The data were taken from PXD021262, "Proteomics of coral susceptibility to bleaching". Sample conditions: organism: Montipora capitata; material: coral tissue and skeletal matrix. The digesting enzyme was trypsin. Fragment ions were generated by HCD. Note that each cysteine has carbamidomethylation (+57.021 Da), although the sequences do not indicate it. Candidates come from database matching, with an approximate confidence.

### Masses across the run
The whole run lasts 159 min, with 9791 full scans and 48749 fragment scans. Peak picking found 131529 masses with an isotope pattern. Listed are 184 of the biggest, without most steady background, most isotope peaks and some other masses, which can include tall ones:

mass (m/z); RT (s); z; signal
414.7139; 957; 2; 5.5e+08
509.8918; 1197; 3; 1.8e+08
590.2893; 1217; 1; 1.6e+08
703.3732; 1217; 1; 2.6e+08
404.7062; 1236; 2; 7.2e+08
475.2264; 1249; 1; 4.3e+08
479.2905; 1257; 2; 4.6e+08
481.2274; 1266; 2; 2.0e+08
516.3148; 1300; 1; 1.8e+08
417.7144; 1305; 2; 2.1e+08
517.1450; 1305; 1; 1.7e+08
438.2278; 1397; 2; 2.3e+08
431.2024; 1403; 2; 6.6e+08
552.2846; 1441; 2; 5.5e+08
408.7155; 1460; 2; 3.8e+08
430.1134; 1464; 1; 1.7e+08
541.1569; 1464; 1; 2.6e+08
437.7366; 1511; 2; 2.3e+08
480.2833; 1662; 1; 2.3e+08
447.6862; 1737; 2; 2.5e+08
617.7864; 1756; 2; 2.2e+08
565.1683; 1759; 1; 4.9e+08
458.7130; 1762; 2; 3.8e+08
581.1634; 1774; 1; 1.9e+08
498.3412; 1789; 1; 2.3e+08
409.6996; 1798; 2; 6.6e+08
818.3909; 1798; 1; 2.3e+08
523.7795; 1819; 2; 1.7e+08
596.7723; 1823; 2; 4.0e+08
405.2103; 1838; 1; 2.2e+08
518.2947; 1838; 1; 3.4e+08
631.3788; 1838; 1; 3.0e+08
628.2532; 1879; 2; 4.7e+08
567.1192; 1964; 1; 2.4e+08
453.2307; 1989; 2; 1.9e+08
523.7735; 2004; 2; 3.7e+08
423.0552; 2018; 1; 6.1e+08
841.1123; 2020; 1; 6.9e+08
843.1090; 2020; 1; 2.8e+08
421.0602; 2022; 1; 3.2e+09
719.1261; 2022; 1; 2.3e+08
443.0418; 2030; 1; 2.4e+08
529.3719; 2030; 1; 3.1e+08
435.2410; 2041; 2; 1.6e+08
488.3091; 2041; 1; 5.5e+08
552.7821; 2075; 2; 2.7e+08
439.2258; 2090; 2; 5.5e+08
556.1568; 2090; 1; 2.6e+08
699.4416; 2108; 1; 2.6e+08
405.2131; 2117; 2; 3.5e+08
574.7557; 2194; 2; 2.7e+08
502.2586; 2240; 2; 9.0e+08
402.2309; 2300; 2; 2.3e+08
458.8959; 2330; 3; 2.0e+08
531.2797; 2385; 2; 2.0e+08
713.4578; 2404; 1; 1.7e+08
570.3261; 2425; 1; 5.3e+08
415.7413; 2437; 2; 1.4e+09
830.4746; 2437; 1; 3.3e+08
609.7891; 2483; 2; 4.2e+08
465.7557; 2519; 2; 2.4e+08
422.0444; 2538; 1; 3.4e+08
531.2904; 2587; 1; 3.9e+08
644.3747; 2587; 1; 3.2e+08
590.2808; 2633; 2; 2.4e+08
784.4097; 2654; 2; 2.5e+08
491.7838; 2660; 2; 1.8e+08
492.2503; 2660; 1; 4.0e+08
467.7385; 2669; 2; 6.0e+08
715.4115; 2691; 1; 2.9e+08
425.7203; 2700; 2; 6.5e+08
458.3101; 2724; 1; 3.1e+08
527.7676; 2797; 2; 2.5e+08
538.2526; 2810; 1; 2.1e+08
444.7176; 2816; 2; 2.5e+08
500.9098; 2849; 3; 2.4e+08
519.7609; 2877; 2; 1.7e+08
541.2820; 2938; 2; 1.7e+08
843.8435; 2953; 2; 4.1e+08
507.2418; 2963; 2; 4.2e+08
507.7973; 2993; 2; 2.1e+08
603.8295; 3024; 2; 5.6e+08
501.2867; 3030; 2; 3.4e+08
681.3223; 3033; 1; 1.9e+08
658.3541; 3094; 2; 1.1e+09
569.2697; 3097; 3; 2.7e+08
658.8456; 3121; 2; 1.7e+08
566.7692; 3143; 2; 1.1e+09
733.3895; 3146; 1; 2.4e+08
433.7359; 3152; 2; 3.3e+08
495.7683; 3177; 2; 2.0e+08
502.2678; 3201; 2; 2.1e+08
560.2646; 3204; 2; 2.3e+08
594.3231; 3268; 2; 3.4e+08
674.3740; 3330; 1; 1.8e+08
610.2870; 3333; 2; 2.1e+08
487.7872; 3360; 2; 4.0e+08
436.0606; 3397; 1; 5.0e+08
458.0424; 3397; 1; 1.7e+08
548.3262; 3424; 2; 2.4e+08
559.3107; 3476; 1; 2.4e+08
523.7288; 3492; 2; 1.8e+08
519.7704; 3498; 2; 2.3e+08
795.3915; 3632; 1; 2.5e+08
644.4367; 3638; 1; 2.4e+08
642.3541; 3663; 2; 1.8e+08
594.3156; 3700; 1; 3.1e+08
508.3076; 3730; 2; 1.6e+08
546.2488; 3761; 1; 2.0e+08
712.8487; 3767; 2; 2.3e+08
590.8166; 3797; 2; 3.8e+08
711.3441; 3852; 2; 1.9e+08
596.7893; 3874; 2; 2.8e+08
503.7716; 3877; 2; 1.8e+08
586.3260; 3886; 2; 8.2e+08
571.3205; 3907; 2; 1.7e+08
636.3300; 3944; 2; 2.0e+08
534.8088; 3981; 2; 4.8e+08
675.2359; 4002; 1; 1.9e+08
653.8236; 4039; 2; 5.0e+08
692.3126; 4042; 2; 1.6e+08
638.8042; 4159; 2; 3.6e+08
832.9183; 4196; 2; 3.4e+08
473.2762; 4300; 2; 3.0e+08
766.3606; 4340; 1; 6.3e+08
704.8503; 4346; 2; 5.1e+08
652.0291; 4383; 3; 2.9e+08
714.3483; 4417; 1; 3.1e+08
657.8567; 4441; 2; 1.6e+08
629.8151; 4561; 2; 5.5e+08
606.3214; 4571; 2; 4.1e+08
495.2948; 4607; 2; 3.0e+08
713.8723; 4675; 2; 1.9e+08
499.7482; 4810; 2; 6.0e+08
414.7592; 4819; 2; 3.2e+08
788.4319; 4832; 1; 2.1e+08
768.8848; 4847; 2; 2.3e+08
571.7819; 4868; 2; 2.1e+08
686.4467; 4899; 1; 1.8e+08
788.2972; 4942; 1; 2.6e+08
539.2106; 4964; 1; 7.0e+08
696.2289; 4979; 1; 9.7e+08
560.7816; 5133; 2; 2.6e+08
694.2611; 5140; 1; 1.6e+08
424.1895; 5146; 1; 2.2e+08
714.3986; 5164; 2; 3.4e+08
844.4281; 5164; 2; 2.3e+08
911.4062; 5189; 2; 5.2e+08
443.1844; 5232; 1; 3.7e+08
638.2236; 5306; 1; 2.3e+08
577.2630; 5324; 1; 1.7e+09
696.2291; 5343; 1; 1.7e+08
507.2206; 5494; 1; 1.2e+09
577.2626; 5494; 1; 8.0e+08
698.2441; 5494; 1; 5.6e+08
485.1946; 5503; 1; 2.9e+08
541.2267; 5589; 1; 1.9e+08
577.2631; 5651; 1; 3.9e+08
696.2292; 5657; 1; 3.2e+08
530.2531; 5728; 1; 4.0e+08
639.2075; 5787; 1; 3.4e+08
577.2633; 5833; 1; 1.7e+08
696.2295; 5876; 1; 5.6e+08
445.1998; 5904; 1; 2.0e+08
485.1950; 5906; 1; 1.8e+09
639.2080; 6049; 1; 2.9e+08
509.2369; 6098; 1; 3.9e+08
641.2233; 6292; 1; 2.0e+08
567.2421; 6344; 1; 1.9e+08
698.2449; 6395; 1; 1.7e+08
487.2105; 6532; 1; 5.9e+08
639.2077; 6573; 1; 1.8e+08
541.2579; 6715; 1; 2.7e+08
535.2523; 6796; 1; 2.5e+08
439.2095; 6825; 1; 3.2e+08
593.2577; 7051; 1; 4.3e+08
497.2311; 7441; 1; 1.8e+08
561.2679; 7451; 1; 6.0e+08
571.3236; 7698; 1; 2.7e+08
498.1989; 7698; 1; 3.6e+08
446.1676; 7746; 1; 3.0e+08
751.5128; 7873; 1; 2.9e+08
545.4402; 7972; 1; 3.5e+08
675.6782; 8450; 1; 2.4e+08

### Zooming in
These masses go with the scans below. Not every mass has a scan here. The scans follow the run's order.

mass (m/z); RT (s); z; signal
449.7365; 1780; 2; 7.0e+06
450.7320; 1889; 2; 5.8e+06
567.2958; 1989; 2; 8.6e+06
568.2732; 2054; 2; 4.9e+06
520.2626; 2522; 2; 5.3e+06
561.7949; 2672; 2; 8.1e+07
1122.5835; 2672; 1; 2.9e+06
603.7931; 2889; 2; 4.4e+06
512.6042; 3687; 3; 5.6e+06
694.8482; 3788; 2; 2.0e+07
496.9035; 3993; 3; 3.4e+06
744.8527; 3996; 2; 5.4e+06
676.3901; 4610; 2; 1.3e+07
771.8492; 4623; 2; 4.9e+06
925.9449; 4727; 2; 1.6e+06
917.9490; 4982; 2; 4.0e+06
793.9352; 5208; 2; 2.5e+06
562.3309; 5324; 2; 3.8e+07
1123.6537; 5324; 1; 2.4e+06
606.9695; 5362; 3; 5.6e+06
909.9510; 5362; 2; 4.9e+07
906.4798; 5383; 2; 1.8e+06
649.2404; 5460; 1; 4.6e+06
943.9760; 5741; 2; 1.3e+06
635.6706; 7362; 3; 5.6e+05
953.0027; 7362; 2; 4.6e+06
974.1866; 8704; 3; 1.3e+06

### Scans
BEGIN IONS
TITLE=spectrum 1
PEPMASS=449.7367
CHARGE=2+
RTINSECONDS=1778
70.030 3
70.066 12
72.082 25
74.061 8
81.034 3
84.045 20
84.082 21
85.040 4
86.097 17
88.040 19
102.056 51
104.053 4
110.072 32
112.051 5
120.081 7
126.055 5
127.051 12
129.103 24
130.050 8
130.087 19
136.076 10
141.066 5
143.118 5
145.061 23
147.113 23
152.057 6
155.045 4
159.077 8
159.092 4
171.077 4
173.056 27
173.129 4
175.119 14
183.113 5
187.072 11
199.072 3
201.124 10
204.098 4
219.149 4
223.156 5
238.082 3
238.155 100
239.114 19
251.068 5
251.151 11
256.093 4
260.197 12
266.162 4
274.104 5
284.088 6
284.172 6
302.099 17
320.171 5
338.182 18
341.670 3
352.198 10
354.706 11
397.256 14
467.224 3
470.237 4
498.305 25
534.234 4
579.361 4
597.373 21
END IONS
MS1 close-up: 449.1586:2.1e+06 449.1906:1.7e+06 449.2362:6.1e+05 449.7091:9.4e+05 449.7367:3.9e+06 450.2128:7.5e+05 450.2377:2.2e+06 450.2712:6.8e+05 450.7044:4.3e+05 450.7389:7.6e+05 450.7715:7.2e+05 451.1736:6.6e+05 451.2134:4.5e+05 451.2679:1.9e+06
Peptide: DGEVTHIK (0.99)
Identified fragments:
- 147.11: y1+
- 260.20: y2+
- 397.26: y3+
- 498.31: y4+
- 597.37: y5+
- 173.06: b2+
- 302.10: b3+
- 129.10: y1-H2O+
- 130.09: y1-NH3+
- 579.36: y5-H2O+
- 354.71: y6-H2O++
- 155.05: b2-H2O+
- 284.09: b3-H2O+
- 88.04: a1+
- 145.06: a2+
- 274.10: a3+
- 320.17: int. VTH-H2O
- 338.18: int. VTH
- 352.20: int. THI
- 467.22: int. EVTH
- 72.08: immonium V
- 74.06: immonium T
- 84.05: immonium E-H2O
- 84.08: immonium K-NH3
- 86.10: immonium L/I
- 102.06: immonium E
- 110.07: immonium H

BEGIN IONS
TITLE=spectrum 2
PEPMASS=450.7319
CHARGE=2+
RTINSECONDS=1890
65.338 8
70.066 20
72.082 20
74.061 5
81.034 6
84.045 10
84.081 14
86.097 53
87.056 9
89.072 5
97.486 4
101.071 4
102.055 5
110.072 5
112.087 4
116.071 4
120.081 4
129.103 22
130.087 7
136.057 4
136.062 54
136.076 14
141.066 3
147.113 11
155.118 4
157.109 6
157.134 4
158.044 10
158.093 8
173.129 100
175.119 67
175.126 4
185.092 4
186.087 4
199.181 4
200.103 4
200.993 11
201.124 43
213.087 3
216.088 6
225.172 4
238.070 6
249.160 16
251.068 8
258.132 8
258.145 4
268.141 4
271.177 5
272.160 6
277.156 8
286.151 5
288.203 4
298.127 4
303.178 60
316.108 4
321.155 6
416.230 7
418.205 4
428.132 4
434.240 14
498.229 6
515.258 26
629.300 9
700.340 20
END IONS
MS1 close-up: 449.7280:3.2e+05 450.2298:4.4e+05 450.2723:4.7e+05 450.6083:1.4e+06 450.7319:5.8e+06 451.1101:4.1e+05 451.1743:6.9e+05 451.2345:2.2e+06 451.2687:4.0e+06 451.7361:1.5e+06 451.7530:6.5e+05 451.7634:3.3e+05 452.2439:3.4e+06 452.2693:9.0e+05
Peptide: SLANPDQR (0.98)
Identified fragments:
- 175.12: y1+
- 303.18: y2+
- 418.21: y3+
- 515.26: y4+
- 258.13: y4++
- 629.30: y5+
- 700.34: y6+
- 201.12: b2+
- 272.16: b3+
- 157.11: y1-H2O+
- 158.09: y1-NH3+
- 286.15: y2-NH3+
- 498.23: y4-NH3+
- 173.13: a2+
- 185.09: int. PD-CO
- 186.09: int. AN
- 213.09: int. PD
- 70.07: immonium P
- 84.05: immonium Q-NH3
- 86.10: immonium L/I
- 87.06: immonium N
- 101.07: immonium Q
- 112.09: immonium R-NH3

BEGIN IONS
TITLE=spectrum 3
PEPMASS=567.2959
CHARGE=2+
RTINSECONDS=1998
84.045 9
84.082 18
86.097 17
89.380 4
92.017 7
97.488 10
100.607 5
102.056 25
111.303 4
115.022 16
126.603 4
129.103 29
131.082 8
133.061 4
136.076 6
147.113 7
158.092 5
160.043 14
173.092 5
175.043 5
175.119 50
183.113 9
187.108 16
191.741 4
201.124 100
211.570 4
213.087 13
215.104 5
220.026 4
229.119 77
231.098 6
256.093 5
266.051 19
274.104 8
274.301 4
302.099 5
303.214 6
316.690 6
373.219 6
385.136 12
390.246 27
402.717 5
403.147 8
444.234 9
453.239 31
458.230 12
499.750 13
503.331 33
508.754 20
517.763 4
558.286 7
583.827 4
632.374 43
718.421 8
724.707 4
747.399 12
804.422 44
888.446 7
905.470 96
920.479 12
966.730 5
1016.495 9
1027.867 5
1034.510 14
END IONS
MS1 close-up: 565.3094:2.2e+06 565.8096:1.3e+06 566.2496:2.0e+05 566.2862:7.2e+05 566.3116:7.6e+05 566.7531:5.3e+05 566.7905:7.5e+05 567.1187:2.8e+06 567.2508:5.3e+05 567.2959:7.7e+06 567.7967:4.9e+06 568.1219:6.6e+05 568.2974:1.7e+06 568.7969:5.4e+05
Peptide: VETGDELSKR (0.99)
Identified fragments:
- 175.12: y1+
- 303.21: y2+
- 390.25: y3+
- 503.33: y4+
- 632.37: y5+
- 316.69: y5++
- 747.40: y6+
- 804.42: y7+
- 402.72: y7++
- 905.47: y8+
- 453.24: y8++
- 1034.51: y9+
- 517.76: y9++
- 229.12: b2+
- 158.09: y1-NH3+
- 373.22: y3-NH3+
- 888.45: y8-NH3+
- 444.23: y8-H2O++
- 1016.50: y9-H2O+
- 508.75: y9-H2O++
- 201.12: a2+
- 558.29: parent-H2O++
- 213.09: int. ET-H2O
- 231.10: int. ET
- 256.09: int. TGD-H2O
- 274.10: int. TGD
- 302.10: int. GDE
- 403.15: int. ETGD
- 84.05: immonium E-H2O
- 84.08: immonium K-NH3
- 86.10: immonium L/I
- 102.06: immonium E

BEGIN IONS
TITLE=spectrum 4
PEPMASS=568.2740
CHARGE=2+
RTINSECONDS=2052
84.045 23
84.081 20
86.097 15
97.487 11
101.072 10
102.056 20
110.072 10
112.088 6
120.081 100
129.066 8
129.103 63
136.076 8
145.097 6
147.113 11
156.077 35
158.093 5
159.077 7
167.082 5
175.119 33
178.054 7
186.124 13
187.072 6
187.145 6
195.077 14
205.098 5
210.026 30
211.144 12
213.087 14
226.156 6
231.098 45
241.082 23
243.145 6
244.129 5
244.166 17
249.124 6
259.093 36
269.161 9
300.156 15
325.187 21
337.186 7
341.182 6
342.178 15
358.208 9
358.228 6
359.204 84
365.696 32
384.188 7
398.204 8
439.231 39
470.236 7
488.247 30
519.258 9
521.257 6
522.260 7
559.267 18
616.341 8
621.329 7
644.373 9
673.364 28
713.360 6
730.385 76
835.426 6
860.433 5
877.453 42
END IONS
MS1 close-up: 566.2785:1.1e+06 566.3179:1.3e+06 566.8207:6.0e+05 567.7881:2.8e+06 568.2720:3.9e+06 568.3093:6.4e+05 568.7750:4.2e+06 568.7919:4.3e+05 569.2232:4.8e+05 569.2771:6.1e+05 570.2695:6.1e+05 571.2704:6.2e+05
Peptide: EEFGGKEPSR (0.99)
Identified fragments:
- 175.12: y1+
- 359.20: y3+
- 488.25: y4+
- 616.34: y5+
- 673.36: y6+
- 337.19: y6++
- 730.39: y7+
- 365.70: y7++
- 877.45: y8+
- 439.23: y8++
- 259.09: b2+
- 158.09: y1-NH3+
- 342.18: y3-NH3+
- 470.24: y4-H2O+
- 713.36: y7-NH3+
- 860.43: y8-NH3+
- 241.08: b2-H2O+
- 102.06: a1+
- 231.10: a2+
- 559.27: parent-H2O++
- 186.12: int. GK
- 205.10: int. FG
- 243.15: int. GGK
- 84.05: immonium E-H2O
- 84.08: immonium K-NH3
- 112.09: immonium R-NH3
- 120.08: immonium F

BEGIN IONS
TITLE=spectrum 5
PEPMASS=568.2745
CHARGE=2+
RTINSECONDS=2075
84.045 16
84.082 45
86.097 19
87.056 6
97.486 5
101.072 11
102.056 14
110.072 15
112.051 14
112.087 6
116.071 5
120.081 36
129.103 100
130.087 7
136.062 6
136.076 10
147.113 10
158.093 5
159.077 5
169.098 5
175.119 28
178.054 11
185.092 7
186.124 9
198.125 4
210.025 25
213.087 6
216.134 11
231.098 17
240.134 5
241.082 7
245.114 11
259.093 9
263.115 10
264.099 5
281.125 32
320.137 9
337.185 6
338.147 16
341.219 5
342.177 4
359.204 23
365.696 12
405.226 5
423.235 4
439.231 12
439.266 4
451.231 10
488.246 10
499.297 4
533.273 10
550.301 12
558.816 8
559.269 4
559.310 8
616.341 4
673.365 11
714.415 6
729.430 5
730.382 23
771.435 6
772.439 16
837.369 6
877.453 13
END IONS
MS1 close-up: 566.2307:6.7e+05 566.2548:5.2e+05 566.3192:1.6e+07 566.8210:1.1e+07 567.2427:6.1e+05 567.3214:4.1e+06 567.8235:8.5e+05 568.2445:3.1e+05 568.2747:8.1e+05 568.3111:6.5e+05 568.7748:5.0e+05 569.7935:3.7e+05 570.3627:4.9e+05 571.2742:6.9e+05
The same precursor as scan 4 and at about the same time. The peaks in common include scan 4's y4+, y5+, y6+, y6++, y7+, y7++, y8+ and y8++.
Peptide: EEFGGKEPSR (0.99)
Identified fragments:
- 175.12: y1+
- 359.20: y3+
- 488.25: y4+
- 616.34: y5+
- 673.37: y6+
- 337.19: y6++
- 730.38: y7+
- 365.70: y7++
- 877.45: y8+
- 439.23: y8++
- 259.09: b2+
- 158.09: y1-NH3+
- 342.18: y3-NH3+
- 241.08: b2-H2O+
- 102.06: a1+
- 231.10: a2+
- 559.27: parent-H2O++
- 84.05: immonium E-H2O
- 84.08: immonium K-NH3
- 112.09: immonium R-NH3
- 120.08: immonium F

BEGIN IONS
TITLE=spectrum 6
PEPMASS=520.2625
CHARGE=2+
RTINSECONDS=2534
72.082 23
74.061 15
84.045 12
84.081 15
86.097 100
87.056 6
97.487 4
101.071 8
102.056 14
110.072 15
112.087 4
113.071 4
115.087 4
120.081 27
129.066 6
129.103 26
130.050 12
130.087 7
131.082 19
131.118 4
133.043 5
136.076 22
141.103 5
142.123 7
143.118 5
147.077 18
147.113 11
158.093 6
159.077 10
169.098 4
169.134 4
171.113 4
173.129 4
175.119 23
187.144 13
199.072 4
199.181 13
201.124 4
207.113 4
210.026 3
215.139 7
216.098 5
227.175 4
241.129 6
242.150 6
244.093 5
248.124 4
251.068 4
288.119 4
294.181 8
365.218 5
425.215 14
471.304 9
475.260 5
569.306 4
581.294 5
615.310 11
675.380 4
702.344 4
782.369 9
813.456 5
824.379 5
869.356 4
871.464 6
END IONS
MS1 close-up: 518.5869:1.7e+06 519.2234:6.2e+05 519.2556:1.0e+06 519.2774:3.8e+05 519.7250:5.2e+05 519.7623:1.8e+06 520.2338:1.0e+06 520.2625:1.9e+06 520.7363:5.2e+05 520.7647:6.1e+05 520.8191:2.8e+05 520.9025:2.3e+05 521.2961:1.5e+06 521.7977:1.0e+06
Peptide: TRLEDSYR (0.95)
Identified fragments:
- 175.12: y1+
- 425.22: y3+
- 782.37: y6+
- 615.31: b5+
- 702.34: b6+
- 158.09: y1-NH3+
- 241.13: b2-NH3+
- 74.06: a1+
- 84.05: immonium E-H2O
- 86.10: immonium L/I
- 102.06: immonium E
- 112.09: immonium R-NH3
- 136.08: immonium Y

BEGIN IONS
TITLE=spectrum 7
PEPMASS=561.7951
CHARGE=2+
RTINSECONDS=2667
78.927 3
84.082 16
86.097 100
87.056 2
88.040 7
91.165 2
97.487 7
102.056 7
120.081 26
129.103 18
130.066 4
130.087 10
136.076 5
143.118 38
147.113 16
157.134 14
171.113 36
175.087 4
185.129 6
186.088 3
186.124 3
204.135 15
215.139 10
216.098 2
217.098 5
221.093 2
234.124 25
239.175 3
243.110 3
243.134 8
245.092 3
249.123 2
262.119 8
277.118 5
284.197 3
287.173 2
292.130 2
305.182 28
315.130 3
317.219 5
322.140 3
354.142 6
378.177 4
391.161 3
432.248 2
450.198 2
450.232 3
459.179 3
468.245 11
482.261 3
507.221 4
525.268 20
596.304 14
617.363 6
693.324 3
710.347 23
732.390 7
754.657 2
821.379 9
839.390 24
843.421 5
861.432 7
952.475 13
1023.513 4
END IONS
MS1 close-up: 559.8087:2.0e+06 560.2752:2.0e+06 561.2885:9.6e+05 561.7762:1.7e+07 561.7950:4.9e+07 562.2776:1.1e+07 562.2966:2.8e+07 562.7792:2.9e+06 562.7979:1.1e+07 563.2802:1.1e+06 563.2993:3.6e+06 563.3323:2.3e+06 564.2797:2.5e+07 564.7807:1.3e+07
Peptide: VAIENAGYTGK (0.99)
Identified fragments:
- 147.11: y1+
- 204.14: y2+
- 305.18: y3+
- 468.25: y4+
- 525.27: y5+
- 596.30: y6+
- 710.35: y7+
- 839.39: y8+
- 952.48: y9+
- 1023.51: y10+
- 171.11: b2+
- 284.20: b3+
- 129.10: y1-H2O+
- 130.09: y1-NH3+
- 186.12: y2-H2O+
- 287.17: y3-H2O+
- 450.23: y4-H2O+
- 693.32: y7-NH3+
- 821.38: y8-H2O+
- 143.12: a2+
- 157.13: int. AI-CO
- 185.13: int. AI
- 186.09: int. NA
- 215.14: int. IE-CO
- 221.09: int. GY
- 243.11: int. NAG
- 243.13: int. IE
- 292.13: int. AGY
- 315.13: int. ENA
- 322.14: int. GYT
- 84.08: immonium K-NH3
- 86.10: immonium L/I
- 87.06: immonium N
- 102.06: immonium E
- 136.08: immonium Y

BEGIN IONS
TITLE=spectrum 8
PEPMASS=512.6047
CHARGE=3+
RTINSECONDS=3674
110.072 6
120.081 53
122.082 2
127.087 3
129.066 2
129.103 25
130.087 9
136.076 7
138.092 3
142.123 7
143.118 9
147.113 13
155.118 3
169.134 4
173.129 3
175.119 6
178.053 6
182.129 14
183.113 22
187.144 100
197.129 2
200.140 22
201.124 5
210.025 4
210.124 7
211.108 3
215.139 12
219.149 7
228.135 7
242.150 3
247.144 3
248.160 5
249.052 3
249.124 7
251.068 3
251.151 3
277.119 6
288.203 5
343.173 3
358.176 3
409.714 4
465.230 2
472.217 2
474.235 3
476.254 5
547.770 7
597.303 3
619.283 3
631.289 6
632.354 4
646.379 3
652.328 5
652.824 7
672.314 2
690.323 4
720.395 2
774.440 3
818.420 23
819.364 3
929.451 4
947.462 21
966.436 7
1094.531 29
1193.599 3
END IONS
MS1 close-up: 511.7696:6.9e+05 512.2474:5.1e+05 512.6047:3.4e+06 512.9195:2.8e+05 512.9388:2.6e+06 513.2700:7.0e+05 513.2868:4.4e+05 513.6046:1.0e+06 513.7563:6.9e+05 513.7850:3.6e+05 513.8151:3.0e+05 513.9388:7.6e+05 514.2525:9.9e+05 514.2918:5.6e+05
Peptide: TIQVFEGERPMTK (0.99)
Identified fragments:
- 147.11: y1+
- 248.16: y2+
- 476.25: y4+
- 632.35: y5+
- 818.42: y7+
- 409.71: y7++
- 947.46: y8+
- 474.24: y8++
- 1094.53: y9+
- 547.77: y9++
- 1193.60: y10+
- 597.30: y10++
- 215.14: b2+
- 129.10: y1-H2O+
- 130.09: y1-NH3+
- 929.45: y8-H2O+
- 465.23: y8-H2O++
- 652.33: y11-H2O++
- 652.82: y11-NH3++
- 197.13: b2-H2O+
- 187.14: a2+
- 200.14: int. QV-CO
- 219.15: int. VF-CO
- 228.14: int. QV
- 242.15: int. IQ
- 247.14: int. VF
- 249.12: int. FE-CO
- 277.12: int. FE
- 343.17: int. GER
- 472.22: int. EGER
- 120.08: immonium F

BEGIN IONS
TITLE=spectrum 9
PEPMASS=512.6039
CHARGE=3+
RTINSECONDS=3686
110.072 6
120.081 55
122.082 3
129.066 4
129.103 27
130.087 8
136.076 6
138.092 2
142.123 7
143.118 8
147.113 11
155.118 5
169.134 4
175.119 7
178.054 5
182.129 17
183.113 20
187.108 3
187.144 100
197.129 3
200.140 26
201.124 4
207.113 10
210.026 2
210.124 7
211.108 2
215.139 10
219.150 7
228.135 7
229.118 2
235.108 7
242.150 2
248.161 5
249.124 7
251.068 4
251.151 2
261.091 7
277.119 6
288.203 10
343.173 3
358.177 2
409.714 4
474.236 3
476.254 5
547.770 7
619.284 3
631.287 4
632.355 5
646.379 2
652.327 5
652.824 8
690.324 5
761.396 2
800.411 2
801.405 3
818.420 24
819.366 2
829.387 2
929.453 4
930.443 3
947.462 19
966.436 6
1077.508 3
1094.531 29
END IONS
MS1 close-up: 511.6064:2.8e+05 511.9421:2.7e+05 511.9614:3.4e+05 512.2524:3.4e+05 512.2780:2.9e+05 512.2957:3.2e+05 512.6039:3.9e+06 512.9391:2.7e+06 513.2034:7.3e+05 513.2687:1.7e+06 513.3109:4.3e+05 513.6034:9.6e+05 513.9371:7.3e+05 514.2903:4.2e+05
The same precursor as scan 8 and at about the same time. Recurring here: that scan's y4+, y5+, y7+, y7++, y8+, y8++, y9+ and y9++.
Peptide: TIQVFEGERPMTK (0.99)
Identified fragments:
- 147.11: y1+
- 248.16: y2+
- 476.25: y4+
- 632.36: y5+
- 761.40: y6+
- 818.42: y7+
- 409.71: y7++
- 947.46: y8+
- 474.24: y8++
- 1094.53: y9+
- 547.77: y9++
- 215.14: b2+
- 129.10: y1-H2O+
- 130.09: y1-NH3+
- 800.41: y7-H2O+
- 929.45: y8-H2O+
- 930.44: y8-NH3+
- 1077.51: y9-NH3+
- 652.33: y11-H2O++
- 652.82: y11-NH3++
- 197.13: b2-H2O+
- 187.14: a2+
- 200.14: int. QV-CO
- 228.14: int. QV
- 242.15: int. IQ
- 249.12: int. FE-CO
- 277.12: int. FE
- 343.17: int. GER
- 120.08: immonium F

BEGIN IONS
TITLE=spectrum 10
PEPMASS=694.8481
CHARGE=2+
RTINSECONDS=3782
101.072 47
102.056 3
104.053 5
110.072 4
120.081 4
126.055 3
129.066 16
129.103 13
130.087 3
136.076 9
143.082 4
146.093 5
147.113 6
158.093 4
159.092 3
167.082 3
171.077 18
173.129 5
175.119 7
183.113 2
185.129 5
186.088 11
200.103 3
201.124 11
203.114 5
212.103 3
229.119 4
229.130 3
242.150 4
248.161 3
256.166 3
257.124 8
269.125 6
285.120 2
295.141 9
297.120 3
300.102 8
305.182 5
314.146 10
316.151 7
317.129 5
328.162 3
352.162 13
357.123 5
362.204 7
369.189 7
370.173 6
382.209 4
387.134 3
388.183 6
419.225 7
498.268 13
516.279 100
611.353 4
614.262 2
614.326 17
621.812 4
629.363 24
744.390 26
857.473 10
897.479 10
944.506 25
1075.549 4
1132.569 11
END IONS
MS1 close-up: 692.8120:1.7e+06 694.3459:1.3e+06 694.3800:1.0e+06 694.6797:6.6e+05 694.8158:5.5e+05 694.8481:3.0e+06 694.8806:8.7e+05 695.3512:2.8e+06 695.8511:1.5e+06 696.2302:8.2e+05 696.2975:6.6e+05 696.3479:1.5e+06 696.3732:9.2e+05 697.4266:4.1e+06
Peptide: GAQGMSIDLPGGGTK (0.99)
Identified fragments:
- 147.11: y1+
- 248.16: y2+
- 305.18: y3+
- 362.20: y4+
- 419.23: y5+
- 516.28: y6+
- 629.36: y7+
- 744.39: y8+
- 857.47: y9+
- 944.51: y10+
- 1075.55: y11+
- 1132.57: y12+
- 129.07: b2+
- 257.12: b3+
- 314.15: b4+
- 129.10: y1-H2O+
- 130.09: y1-NH3+
- 498.27: y6-H2O+
- 611.35: y7-H2O+
- 621.81: y13-H2O++
- 297.12: b4-NH3+
- 101.07: a2+
- 229.13: a3+
- 158.09: int. QG-CO
- 173.13: int. SI-CO
- 183.11: int. SI-H2O
- 186.09: int. QG
- 200.10: int. AQ
- 201.12: int. SI
- 212.10: int. PGG
- 229.12: int. ID
- 269.13: int. PGGG
- 316.15: int. SID
- 317.13: int. QGM
- 370.17: int. PGGGT
- 104.05: immonium M

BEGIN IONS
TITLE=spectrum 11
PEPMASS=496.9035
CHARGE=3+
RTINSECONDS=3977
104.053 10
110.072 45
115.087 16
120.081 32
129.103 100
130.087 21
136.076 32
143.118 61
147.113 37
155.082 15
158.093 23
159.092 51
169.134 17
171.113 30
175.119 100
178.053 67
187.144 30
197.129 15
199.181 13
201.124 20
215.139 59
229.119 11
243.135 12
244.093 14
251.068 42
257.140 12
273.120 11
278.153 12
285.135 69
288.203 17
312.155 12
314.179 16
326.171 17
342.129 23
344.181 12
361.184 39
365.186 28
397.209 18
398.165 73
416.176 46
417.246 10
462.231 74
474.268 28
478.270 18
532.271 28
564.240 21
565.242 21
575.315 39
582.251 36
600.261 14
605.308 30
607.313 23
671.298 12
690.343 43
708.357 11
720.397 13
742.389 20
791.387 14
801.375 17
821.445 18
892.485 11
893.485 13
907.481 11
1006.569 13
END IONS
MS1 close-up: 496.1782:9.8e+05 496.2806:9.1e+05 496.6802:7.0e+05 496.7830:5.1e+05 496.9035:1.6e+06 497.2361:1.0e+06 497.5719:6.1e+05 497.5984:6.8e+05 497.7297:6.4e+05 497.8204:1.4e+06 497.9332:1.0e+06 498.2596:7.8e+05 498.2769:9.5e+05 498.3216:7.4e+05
Peptide: HFMPSAQDLTADR (0.99)
Identified fragments:
- 175.12: y1+
- 361.18: y3+
- 462.23: y4+
- 575.32: y5+
- 690.34: y6+
- 285.14: b2+
- 416.18: b3+
- 600.26: b5+
- 671.30: b6+
- 158.09: y1-NH3+
- 273.12: y2-NH3+
- 801.38: y7-NH3+
- 398.17: b3-H2O+
- 582.25: b5-H2O+
- 257.14: a2+
- 104.05: immonium M
- 110.07: immonium H
- 120.08: immonium F

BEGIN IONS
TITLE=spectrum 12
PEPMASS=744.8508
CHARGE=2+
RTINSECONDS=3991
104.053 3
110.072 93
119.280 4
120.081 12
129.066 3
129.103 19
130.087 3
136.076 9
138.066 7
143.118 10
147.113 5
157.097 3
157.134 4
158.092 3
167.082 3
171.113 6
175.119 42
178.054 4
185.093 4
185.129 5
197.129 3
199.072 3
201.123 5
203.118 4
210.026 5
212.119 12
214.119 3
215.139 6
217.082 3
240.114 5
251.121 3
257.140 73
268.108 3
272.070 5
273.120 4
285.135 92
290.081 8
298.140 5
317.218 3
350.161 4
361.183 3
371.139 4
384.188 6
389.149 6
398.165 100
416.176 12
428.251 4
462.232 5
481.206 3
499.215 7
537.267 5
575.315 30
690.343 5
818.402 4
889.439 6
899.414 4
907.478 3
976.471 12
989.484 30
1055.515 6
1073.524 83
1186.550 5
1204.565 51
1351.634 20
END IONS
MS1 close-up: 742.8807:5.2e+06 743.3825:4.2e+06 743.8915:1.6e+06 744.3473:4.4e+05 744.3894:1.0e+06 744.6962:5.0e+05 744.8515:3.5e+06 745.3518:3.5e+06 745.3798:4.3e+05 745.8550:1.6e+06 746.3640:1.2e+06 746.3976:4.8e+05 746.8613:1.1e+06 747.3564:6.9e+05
Same neutral mass as scan 11, in a different charge state and at about the same time. Recurring here: scan 11's b2+, b3+, y1+, y3+, y4+, y5+ and y6+.
Peptide: HFMPSAQDLTADR (0.99)
Identified fragments:
- 175.12: y1+
- 361.18: y3+
- 462.23: y4+
- 575.32: y5+
- 690.34: y6+
- 818.40: y7+
- 889.44: y8+
- 976.47: y9+
- 1073.52: y10+
- 537.27: y10++
- 1204.57: y11+
- 1351.63: y12+
- 285.14: b2+
- 416.18: b3+
- 158.09: y1-NH3+
- 273.12: y2-NH3+
- 1055.52: y10-H2O+
- 1186.55: y11-H2O+
- 398.17: b3-H2O+
- 257.14: a2+
- 157.10: int. PS-CO
- 167.08: int. PS-H2O
- 185.09: int. PS
- 197.13: int. LT-H2O
- 215.14: int. LT
- 384.19: int. PSAQ
- 499.22: int. PSAQD
- 104.05: immonium M
- 110.07: immonium H
- 120.08: immonium F

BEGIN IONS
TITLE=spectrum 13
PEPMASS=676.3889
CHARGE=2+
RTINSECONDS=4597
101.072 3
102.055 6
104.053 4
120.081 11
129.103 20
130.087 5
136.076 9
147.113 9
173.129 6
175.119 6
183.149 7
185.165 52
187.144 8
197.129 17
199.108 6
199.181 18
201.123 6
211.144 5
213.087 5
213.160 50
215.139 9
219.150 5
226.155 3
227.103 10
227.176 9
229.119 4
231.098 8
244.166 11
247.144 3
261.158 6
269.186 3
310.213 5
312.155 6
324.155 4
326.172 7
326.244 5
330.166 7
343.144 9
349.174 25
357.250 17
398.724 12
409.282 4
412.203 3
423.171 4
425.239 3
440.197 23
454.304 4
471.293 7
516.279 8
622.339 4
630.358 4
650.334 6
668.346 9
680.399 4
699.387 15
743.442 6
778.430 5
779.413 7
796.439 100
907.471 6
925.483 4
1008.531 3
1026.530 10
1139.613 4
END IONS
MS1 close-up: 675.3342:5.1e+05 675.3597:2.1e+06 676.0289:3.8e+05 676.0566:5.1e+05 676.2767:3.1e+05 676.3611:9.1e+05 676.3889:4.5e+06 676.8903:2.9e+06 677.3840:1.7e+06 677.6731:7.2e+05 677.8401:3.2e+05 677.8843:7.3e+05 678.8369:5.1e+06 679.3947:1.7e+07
Peptide: VLLTEPPMNPLK (0.98)
Identified fragments:
- 147.11: y1+
- 357.25: y3+
- 471.29: y4+
- 699.39: y6+
- 796.44: y7+
- 398.72: y7++
- 925.48: y8+
- 1026.53: y9+
- 1139.61: y10+
- 213.16: b2+
- 326.24: b3+
- 129.10: y1-H2O+
- 130.09: y1-NH3+
- 779.41: y7-NH3+
- 907.47: y8-H2O+
- 409.28: b4-H2O+
- 185.17: a2+
- 183.15: int. PL-CO
- 187.14: int. LT-CO
- 197.13: int. LT-H2O
- 199.11: int. EP-CO
- 199.18: int. LL-CO
- 211.14: int. PL
- 213.09: int. TE-H2O
- 215.14: int. LT
- 227.10: int. EP
- 227.18: int. LL
- 231.10: int. TE
- 324.16: int. EPP
- 343.14: int. PMN
- 440.20: int. PPMN
- 650.33: int. PPMNPL
- 102.06: immonium E
- 104.05: immonium M

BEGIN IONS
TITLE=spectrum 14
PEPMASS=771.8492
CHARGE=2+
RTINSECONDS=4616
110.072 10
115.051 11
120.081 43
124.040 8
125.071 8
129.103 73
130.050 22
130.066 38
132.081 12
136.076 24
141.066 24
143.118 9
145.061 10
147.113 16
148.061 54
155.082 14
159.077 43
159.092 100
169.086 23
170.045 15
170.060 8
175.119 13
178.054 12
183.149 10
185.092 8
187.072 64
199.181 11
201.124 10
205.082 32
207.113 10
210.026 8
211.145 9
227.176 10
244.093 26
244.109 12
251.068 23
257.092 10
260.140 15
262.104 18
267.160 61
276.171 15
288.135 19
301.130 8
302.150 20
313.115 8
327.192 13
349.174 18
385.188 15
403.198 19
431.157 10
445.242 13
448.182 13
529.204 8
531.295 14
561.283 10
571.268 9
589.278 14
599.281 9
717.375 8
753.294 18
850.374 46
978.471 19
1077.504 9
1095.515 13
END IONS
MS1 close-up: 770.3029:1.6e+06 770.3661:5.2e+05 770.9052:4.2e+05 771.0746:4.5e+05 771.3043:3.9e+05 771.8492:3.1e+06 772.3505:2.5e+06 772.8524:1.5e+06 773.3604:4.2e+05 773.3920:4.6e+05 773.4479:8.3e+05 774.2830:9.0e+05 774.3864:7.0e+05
Peptide: GEGSSFKPGFTWGGE (0.99)
Identified fragments:
- 148.06: y1+
- 205.08: y2+
- 262.10: y3+
- 448.18: y4+
- 850.37: y8+
- 978.47: y9+
- 187.07: b2+
- 244.09: b3+
- 1095.52: b11+
- 130.05: y1-H2O+
- 313.12: b4-H2O+
- 1077.50: b11-H2O+
- 159.08: a2+
- 301.13: int. WGG
- 302.15: int. PGF
- 403.20: int. PGFT
- 589.28: int. PGFTW
- 120.08: immonium F
- 159.09: immonium W

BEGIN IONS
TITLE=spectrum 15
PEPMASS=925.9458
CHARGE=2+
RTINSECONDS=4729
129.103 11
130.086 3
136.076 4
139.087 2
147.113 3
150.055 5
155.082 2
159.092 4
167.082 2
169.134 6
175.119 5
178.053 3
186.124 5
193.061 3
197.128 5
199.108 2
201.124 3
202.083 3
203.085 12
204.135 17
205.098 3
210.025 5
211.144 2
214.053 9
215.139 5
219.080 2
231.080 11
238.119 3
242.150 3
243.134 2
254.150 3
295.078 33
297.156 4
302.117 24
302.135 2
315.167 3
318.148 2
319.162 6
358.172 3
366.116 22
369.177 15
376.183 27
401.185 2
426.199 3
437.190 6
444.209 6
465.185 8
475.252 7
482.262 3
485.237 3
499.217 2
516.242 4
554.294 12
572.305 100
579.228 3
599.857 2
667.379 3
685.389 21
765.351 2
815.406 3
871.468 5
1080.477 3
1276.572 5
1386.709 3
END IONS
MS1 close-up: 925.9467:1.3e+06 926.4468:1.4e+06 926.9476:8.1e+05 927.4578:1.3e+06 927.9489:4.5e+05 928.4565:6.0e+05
Peptide: M(ox)M(ox)AVNSSNLWLPVGDGK (0.99)
Identified fragments:
- 147.11: y1+
- 204.14: y2+
- 319.16: y3+
- 376.18: y4+
- 475.25: y5+
- 572.31: y6+
- 685.39: y7+
- 871.47: y8+
- 1386.71: y13+
- 295.08: b2+
- 366.12: b3+
- 465.19: b4+
- 579.23: b5+
- 129.10: y1-H2O+
- 130.09: y1-NH3+
- 186.12: y2-H2O+
- 302.14: y3-NH3+
- 358.17: y4-H2O+
- 554.29: y6-H2O+
- 667.38: y7-H2O+
- 231.08: b2-CH4SO+
- 302.12: b3-CH4SO+
- 401.19: b4-CH4SO+
- 437.19: a4+
- 169.13: int. PV-CO
- 197.13: int. PV
- 202.08: int. NS
- 211.14: int. LP
- 219.08: int. M(ox)A
- 254.15: int. PVG
- 297.16: int. SNL-H2O
- 315.17: int. SNL
- 318.15: int. M(ox)AV
- 369.18: int. PVGD
- 426.20: int. PVGDG
- 159.09: immonium W

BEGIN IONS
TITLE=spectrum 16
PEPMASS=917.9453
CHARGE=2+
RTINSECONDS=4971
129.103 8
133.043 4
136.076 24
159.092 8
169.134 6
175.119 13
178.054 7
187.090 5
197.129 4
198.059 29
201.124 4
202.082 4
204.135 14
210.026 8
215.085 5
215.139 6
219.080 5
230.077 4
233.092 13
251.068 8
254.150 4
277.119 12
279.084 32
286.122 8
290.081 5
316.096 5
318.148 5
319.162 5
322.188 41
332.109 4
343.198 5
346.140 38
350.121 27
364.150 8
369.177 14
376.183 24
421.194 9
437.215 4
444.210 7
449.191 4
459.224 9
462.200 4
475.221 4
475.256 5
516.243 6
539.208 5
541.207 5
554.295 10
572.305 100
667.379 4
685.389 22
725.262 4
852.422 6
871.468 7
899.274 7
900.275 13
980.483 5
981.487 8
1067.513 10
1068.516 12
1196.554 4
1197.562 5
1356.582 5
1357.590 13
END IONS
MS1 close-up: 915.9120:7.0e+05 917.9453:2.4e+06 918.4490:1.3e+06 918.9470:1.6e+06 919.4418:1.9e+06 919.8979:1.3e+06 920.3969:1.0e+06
Against scan 15, this peptide measures about 16.00 Da lighter. Recurring here: that scan's y2+, y3+, y4+, y5+, y6+, y7+ and y8+. Shifted by that mass: scan 15's b2+ to 279.08, b3+ to 350.12, b4+ to 449.19.
Peptide: MM(ox)AVNSSNLWLPVGDGK (0.65) / M(ox)MAVNSSNLWLPVGDGK (0.30)
The fragments leave the site open.
Identified fragments, taking the likeliest candidate:
- 204.14: y2+
- 319.16: y3+
- 376.18: y4+
- 475.26: y5+
- 572.31: y6+
- 685.39: y7+
- 871.47: y8+
- 852.42: y16++
- 279.08: b2+
- 350.12: b3+
- 449.19: b4+
- 129.10: y1-H2O+
- 554.30: y6-H2O+
- 667.38: y7-H2O+
- 215.09: b2-CH4SO+
- 286.12: b3-CH4SO+
- 332.11: b3-H2O+
- 421.19: a4+
- 230.08: int. GDG
- 254.15: int. PVG
- 318.15: int. M(ox)AV
- 369.18: int. PVGD
- 159.09: immonium W

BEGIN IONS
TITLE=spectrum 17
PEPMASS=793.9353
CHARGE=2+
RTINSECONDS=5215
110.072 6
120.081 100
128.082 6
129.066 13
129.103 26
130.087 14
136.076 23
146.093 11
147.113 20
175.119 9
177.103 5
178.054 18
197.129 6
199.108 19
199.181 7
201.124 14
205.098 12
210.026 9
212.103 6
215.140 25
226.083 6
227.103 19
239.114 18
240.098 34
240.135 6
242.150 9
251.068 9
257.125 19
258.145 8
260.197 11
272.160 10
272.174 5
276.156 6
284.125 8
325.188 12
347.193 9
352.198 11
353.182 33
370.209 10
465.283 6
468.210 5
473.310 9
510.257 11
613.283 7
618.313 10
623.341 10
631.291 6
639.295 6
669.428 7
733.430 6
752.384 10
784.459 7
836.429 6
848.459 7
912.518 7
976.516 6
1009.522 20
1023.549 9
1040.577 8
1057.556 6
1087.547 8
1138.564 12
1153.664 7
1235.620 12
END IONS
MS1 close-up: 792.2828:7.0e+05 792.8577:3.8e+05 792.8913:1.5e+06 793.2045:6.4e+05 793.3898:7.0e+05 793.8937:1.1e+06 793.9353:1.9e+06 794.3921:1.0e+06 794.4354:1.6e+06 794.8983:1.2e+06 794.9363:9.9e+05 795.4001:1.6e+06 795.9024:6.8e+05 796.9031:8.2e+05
Peptide: QQLLQQDLM(ox)NVLK (0.99)
Identified fragments:
- 147.11: y1+
- 260.20: y2+
- 473.31: y4+
- 733.43: y6+
- 848.46: y7+
- 976.52: y8+
- 257.13: b2+
- 370.21: b3+
- 129.10: y1-H2O+
- 130.09: y1-NH3+
- 669.43: y6-CH4SO+
- 784.46: y7-CH4SO+
- 912.52: y8-CH4SO+
- 1040.58: y9-CH4SO+
- 1087.55: y9-NH3+
- 1153.66: y10-CH4SO+
- 239.11: b2-H2O+
- 240.10: b2-NH3+
- 352.20: b3-H2O+
- 353.18: b3-NH3+
- 465.28: b4-H2O+
- 836.43: b7-H2O+

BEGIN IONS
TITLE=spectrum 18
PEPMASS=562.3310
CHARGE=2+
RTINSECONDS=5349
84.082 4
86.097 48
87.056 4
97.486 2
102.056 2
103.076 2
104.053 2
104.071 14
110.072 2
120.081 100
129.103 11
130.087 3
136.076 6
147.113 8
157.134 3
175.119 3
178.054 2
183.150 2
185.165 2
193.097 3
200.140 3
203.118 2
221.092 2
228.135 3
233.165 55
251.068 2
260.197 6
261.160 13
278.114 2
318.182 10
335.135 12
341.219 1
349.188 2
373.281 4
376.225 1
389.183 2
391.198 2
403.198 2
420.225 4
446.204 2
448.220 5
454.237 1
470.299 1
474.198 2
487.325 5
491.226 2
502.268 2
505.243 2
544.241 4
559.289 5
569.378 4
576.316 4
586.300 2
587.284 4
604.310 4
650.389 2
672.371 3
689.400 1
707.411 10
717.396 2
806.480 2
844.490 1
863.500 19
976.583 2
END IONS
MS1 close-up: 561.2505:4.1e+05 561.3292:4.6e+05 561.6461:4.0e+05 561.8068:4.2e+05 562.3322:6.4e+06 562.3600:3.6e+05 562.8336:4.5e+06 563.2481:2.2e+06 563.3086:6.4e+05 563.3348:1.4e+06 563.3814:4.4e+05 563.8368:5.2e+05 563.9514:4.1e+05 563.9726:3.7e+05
Peptide: FLGVGYNILK (0.99)
Identified fragments:
- 147.11: y1+
- 260.20: y2+
- 373.28: y3+
- 487.33: y4+
- 650.39: y5+
- 707.41: y6+
- 806.48: y7+
- 863.50: y8+
- 976.58: y9+
- 261.16: b2+
- 318.18: b3+
- 129.10: y1-H2O+
- 130.09: y1-NH3+
- 470.30: y4-NH3+
- 233.17: a2+
- 193.10: int. GY-CO
- 200.14: int. NI-CO
- 221.09: int. GY
- 228.14: int. NI
- 278.11: int. YN
- 335.14: int. GYN
- 341.22: int. NIL
- 391.20: int. YNI
- 448.22: int. GYNI
- 84.08: immonium K-NH3
- 86.10: immonium L/I
- 87.06: immonium N
- 120.08: immonium F
- 136.08: immonium Y

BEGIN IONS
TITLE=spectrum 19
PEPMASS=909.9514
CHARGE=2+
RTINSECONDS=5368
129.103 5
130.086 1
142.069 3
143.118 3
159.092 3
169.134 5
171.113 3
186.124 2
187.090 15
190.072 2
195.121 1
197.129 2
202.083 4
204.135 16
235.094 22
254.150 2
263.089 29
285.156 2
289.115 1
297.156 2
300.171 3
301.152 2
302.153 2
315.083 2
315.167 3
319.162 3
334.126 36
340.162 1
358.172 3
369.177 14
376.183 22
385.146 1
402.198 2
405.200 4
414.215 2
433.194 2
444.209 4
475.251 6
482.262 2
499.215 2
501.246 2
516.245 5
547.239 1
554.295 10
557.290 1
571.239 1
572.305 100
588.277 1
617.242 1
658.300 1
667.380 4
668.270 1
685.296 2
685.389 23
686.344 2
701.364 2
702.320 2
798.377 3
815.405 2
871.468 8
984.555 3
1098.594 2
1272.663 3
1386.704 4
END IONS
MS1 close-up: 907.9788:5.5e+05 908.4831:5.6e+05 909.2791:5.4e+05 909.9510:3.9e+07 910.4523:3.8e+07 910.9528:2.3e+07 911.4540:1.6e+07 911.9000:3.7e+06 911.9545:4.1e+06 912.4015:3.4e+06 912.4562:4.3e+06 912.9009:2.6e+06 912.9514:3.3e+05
Compared with scan 15, the neutral mass is about 31.99 Da lighter. Shared peaks include that scan's y2+, y3+, y4+, y5+, y6+, y7+, y8+ and y13+. Moved by the same mass: that scan's b2+ to 263.09, b3+ to 334.13, b4+ to 433.19, b5+ to 547.24.
Peptide: MMAVNSSNLWLPVGDGK (0.99)
Identified fragments:
- 204.14: y2+
- 319.16: y3+
- 376.18: y4+
- 475.25: y5+
- 572.31: y6+
- 685.39: y7+
- 871.47: y8+
- 984.56: y9+
- 1098.59: y10+
- 1272.66: y12+
- 1386.70: y13+
- 263.09: b2+
- 334.13: b3+
- 433.19: b4+
- 547.24: b5+
- 129.10: y1-H2O+
- 130.09: y1-NH3+
- 186.12: y2-H2O+
- 301.15: y3-H2O+
- 358.17: y4-H2O+
- 554.30: y6-H2O+
- 667.38: y7-H2O+
- 617.24: b6-NH3+
- 235.09: a2+
- 405.20: a4+
- 143.12: int. AV-CO
- 169.13: int. PV-CO
- 171.11: int. AV
- 197.13: int. PV
- 202.08: int. NS
- 254.15: int. PVG
- 285.16: int. AVN
- 289.12: int. NSS
- 297.16: int. SNL-H2O
- 300.17: int. LW
- 302.15: int. MAV
- 315.17: int. SNL
- 369.18: int. PVGD
- 402.20: int. SSNL
- 414.22: int. NLW
- 501.25: int. SNLW
- 159.09: immonium W

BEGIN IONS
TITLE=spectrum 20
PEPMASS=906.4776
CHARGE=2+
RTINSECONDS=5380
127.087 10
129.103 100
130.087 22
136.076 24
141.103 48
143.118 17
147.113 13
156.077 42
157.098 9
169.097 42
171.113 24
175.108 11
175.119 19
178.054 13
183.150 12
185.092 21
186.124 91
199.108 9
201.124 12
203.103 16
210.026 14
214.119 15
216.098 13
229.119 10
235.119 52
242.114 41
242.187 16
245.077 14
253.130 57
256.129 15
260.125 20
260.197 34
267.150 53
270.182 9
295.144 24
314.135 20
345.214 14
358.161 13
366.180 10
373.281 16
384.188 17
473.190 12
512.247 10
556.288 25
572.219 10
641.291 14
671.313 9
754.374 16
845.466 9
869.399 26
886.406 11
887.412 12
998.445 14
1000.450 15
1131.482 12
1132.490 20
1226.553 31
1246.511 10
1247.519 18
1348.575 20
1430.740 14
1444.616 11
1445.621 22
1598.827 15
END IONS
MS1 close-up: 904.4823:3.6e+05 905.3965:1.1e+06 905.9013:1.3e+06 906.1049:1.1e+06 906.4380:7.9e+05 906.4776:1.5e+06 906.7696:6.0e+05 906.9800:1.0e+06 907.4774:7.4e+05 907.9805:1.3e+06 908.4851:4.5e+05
Peptide: NVPASQQELDELDLKL (0.75)
Identified fragments:
- 260.20: y2+
- 373.28: y3+
- 845.47: y7+
- 1430.74: y12+
- 1598.83: y14+
- 214.12: b2+
- 242.19: y2-H2O+
- 186.12: a2+

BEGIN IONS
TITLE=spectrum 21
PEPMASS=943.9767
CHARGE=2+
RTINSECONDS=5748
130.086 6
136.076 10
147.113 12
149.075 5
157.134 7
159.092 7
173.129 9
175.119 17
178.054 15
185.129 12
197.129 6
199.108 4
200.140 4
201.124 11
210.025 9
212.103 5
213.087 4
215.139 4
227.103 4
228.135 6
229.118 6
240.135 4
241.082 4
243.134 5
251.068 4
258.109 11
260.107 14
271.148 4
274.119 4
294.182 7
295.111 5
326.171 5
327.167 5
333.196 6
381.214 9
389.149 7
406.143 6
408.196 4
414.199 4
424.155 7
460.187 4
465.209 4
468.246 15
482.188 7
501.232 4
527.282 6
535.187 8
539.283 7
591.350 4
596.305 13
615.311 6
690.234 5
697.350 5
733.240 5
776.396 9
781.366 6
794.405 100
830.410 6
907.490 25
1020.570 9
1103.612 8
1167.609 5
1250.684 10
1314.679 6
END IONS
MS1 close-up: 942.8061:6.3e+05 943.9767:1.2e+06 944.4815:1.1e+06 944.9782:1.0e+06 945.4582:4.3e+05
Peptide: LAMQEFM(ox)LLPTGASSFK (0.99)
Identified fragments:
- 147.11: y1+
- 294.18: y2+
- 381.21: y3+
- 468.25: y4+
- 539.28: y5+
- 596.31: y6+
- 697.35: y7+
- 794.41: y8+
- 907.49: y9+
- 1020.57: y10+
- 1167.61: y11+
- 1314.68: y12+
- 185.13: b2+
- 130.09: y1-NH3+
- 776.40: y8-H2O+
- 1103.61: y11-CH4SO+
- 1250.68: y12-CH4SO+
- 157.13: a2+
- 199.11: int. PT
- 258.11: int. QE
- 260.11: int. MQ
- 295.11: int. FM(ox)
- 327.17: int. PTGA
- 389.15: int. MQE
- 406.14: int. EFM(ox)-H2O
- 408.20: int. FM(ox)L
- 414.20: int. PTGAS
- 424.16: int. EFM(ox)
- 460.19: int. AMQE
- 501.23: int. PTGASS

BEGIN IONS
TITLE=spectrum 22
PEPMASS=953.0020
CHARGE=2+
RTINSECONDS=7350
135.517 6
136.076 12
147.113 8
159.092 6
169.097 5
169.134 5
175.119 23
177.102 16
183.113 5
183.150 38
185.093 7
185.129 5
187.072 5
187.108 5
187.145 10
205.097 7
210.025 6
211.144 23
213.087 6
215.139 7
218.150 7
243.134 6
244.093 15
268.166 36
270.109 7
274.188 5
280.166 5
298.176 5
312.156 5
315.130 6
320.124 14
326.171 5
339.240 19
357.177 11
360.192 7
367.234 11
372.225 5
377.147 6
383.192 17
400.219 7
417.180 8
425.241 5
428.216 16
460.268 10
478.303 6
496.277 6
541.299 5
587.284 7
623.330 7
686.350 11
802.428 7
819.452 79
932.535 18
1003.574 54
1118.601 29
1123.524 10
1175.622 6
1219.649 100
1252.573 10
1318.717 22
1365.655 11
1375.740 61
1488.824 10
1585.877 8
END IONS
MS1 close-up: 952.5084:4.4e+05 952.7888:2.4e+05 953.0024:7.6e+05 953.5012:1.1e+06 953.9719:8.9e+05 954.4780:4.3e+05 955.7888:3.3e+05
Peptide: GFDPLGVTDALPVYWVR (0.99)
Identified fragments:
- 175.12: y1+
- 274.19: y2+
- 460.27: y3+
- 623.33: y4+
- 819.45: y6+
- 932.54: y7+
- 1003.57: y8+
- 1118.60: y9+
- 1219.65: y10+
- 1318.72: y11+
- 1375.74: y12+
- 1488.82: y13+
- 1585.88: y14+
- 205.10: b2+
- 320.12: b3+
- 417.18: b4+
- 587.28: b6+
- 686.35: b7+
- 802.43: y6-NH3+
- 177.10: a2+
- 183.15: int. PL-CO
- 185.09: int. DP-CO
- 185.13: int. AL
- 187.07: int. DA
- 211.14: int. PL
- 213.09: int. DP
- 268.17: int. PLG
- 326.17: int. DPL
- 360.19: int. PVY
- 367.23: int. PLGV
- 383.19: int. DPLG
- 136.08: immonium Y
- 159.09: immonium W

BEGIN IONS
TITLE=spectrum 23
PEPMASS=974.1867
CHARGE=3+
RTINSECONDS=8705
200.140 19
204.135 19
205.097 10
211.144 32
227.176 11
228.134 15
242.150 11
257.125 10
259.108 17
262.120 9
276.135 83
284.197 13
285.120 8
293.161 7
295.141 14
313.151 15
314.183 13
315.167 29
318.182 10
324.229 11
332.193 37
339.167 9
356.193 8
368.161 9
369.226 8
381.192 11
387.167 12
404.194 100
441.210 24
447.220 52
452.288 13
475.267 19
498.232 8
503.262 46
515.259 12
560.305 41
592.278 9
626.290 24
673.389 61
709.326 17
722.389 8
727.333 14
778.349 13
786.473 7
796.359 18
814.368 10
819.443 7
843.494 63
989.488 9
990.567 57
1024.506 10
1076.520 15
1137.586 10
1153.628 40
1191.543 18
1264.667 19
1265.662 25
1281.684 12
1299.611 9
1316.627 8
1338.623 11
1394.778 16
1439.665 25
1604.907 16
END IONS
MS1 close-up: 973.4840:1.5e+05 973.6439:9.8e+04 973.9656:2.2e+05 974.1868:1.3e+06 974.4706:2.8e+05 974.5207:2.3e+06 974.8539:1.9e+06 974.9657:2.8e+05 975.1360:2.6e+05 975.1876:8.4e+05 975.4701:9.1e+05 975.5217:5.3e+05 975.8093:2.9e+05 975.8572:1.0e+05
Peptide: FQQVPSQQGQTSPLLQYFGILLDQGK (0.90)
Identified fragments:
- 204.14: y2+
- 332.19: y3+
- 447.22: y4+
- 560.31: y5+
- 673.39: y6+
- 786.47: y7+
- 843.49: y8+
- 990.57: y9+
- 1153.63: y10+
- 1281.68: y11+
- 1394.78: y12+
- 1604.91: y14+
- 276.14: b2+
- 404.19: b3+
- 503.26: b4+
- 1316.63: b12+
- 314.18: y3-H2O+
- 315.17: y3-NH3+
- 1264.67: y11-NH3+
- 259.11: b2-NH3+
- 387.17: b3-NH3+
- 475.27: a4+
- 200.14: int. QV-CO
- 205.10: int. FG
- 211.14: int. PL
- 227.18: int. LL
- 228.13: int. QV
- 242.15: int. LQ
- 257.13: int. QQ
- 284.20: int. GIL
- 295.14: int. PSQ-H2O
- 313.15: int. PSQ
- 318.18: int. FGI
- 324.23: int. PLL
- 356.19: int. QQV
- 368.16: int. YFG
- 441.21: int. PSQQ
- 452.29: int. PLLQ
- 498.23: int. PSQQG
- 626.29: int. PSQQGQ
- 1265.66: y11-NH3+ isotope

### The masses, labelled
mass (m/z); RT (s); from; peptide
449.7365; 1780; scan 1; DGEVTHIK
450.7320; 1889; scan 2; SLANPDQR
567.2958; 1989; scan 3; VETGDELSKR
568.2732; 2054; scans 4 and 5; EEFGGKEPSR
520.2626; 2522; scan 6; TRLEDSYR
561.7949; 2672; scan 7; VAIENAGYTGK
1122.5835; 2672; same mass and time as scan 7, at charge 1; VAIENAGYTGK
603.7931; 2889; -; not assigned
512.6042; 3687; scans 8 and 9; TIQVFEGERPMTK
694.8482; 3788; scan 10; GAQGMSIDLPGGGTK
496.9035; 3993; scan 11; HFMPSAQDLTADR
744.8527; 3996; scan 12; HFMPSAQDLTADR
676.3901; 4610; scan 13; VLLTEPPMNPLK
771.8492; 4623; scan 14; GEGSSFKPGFTWGGE
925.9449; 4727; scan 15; M(ox)M(ox)AVNSSNLWLPVGDGK
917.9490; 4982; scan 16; MM(ox)AVNSSNLWLPVGDGK (site uncertain)
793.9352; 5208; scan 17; QQLLQQDLM(ox)NVLK
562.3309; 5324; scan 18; FLGVGYNILK
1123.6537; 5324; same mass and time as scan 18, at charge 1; FLGVGYNILK
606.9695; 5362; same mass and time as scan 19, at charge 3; MMAVNSSNLWLPVGDGK
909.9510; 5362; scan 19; MMAVNSSNLWLPVGDGK
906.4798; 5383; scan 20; NVPASQQELDELDLKL (uncertain)
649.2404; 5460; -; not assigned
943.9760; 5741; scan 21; LAMQEFM(ox)LLPTGASSFK
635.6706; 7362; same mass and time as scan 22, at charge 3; GFDPLGVTDALPVYWVR
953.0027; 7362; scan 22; GFDPLGVTDALPVYWVR
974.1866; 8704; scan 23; FQQVPSQQGQTSPLLQYFGILLDQGK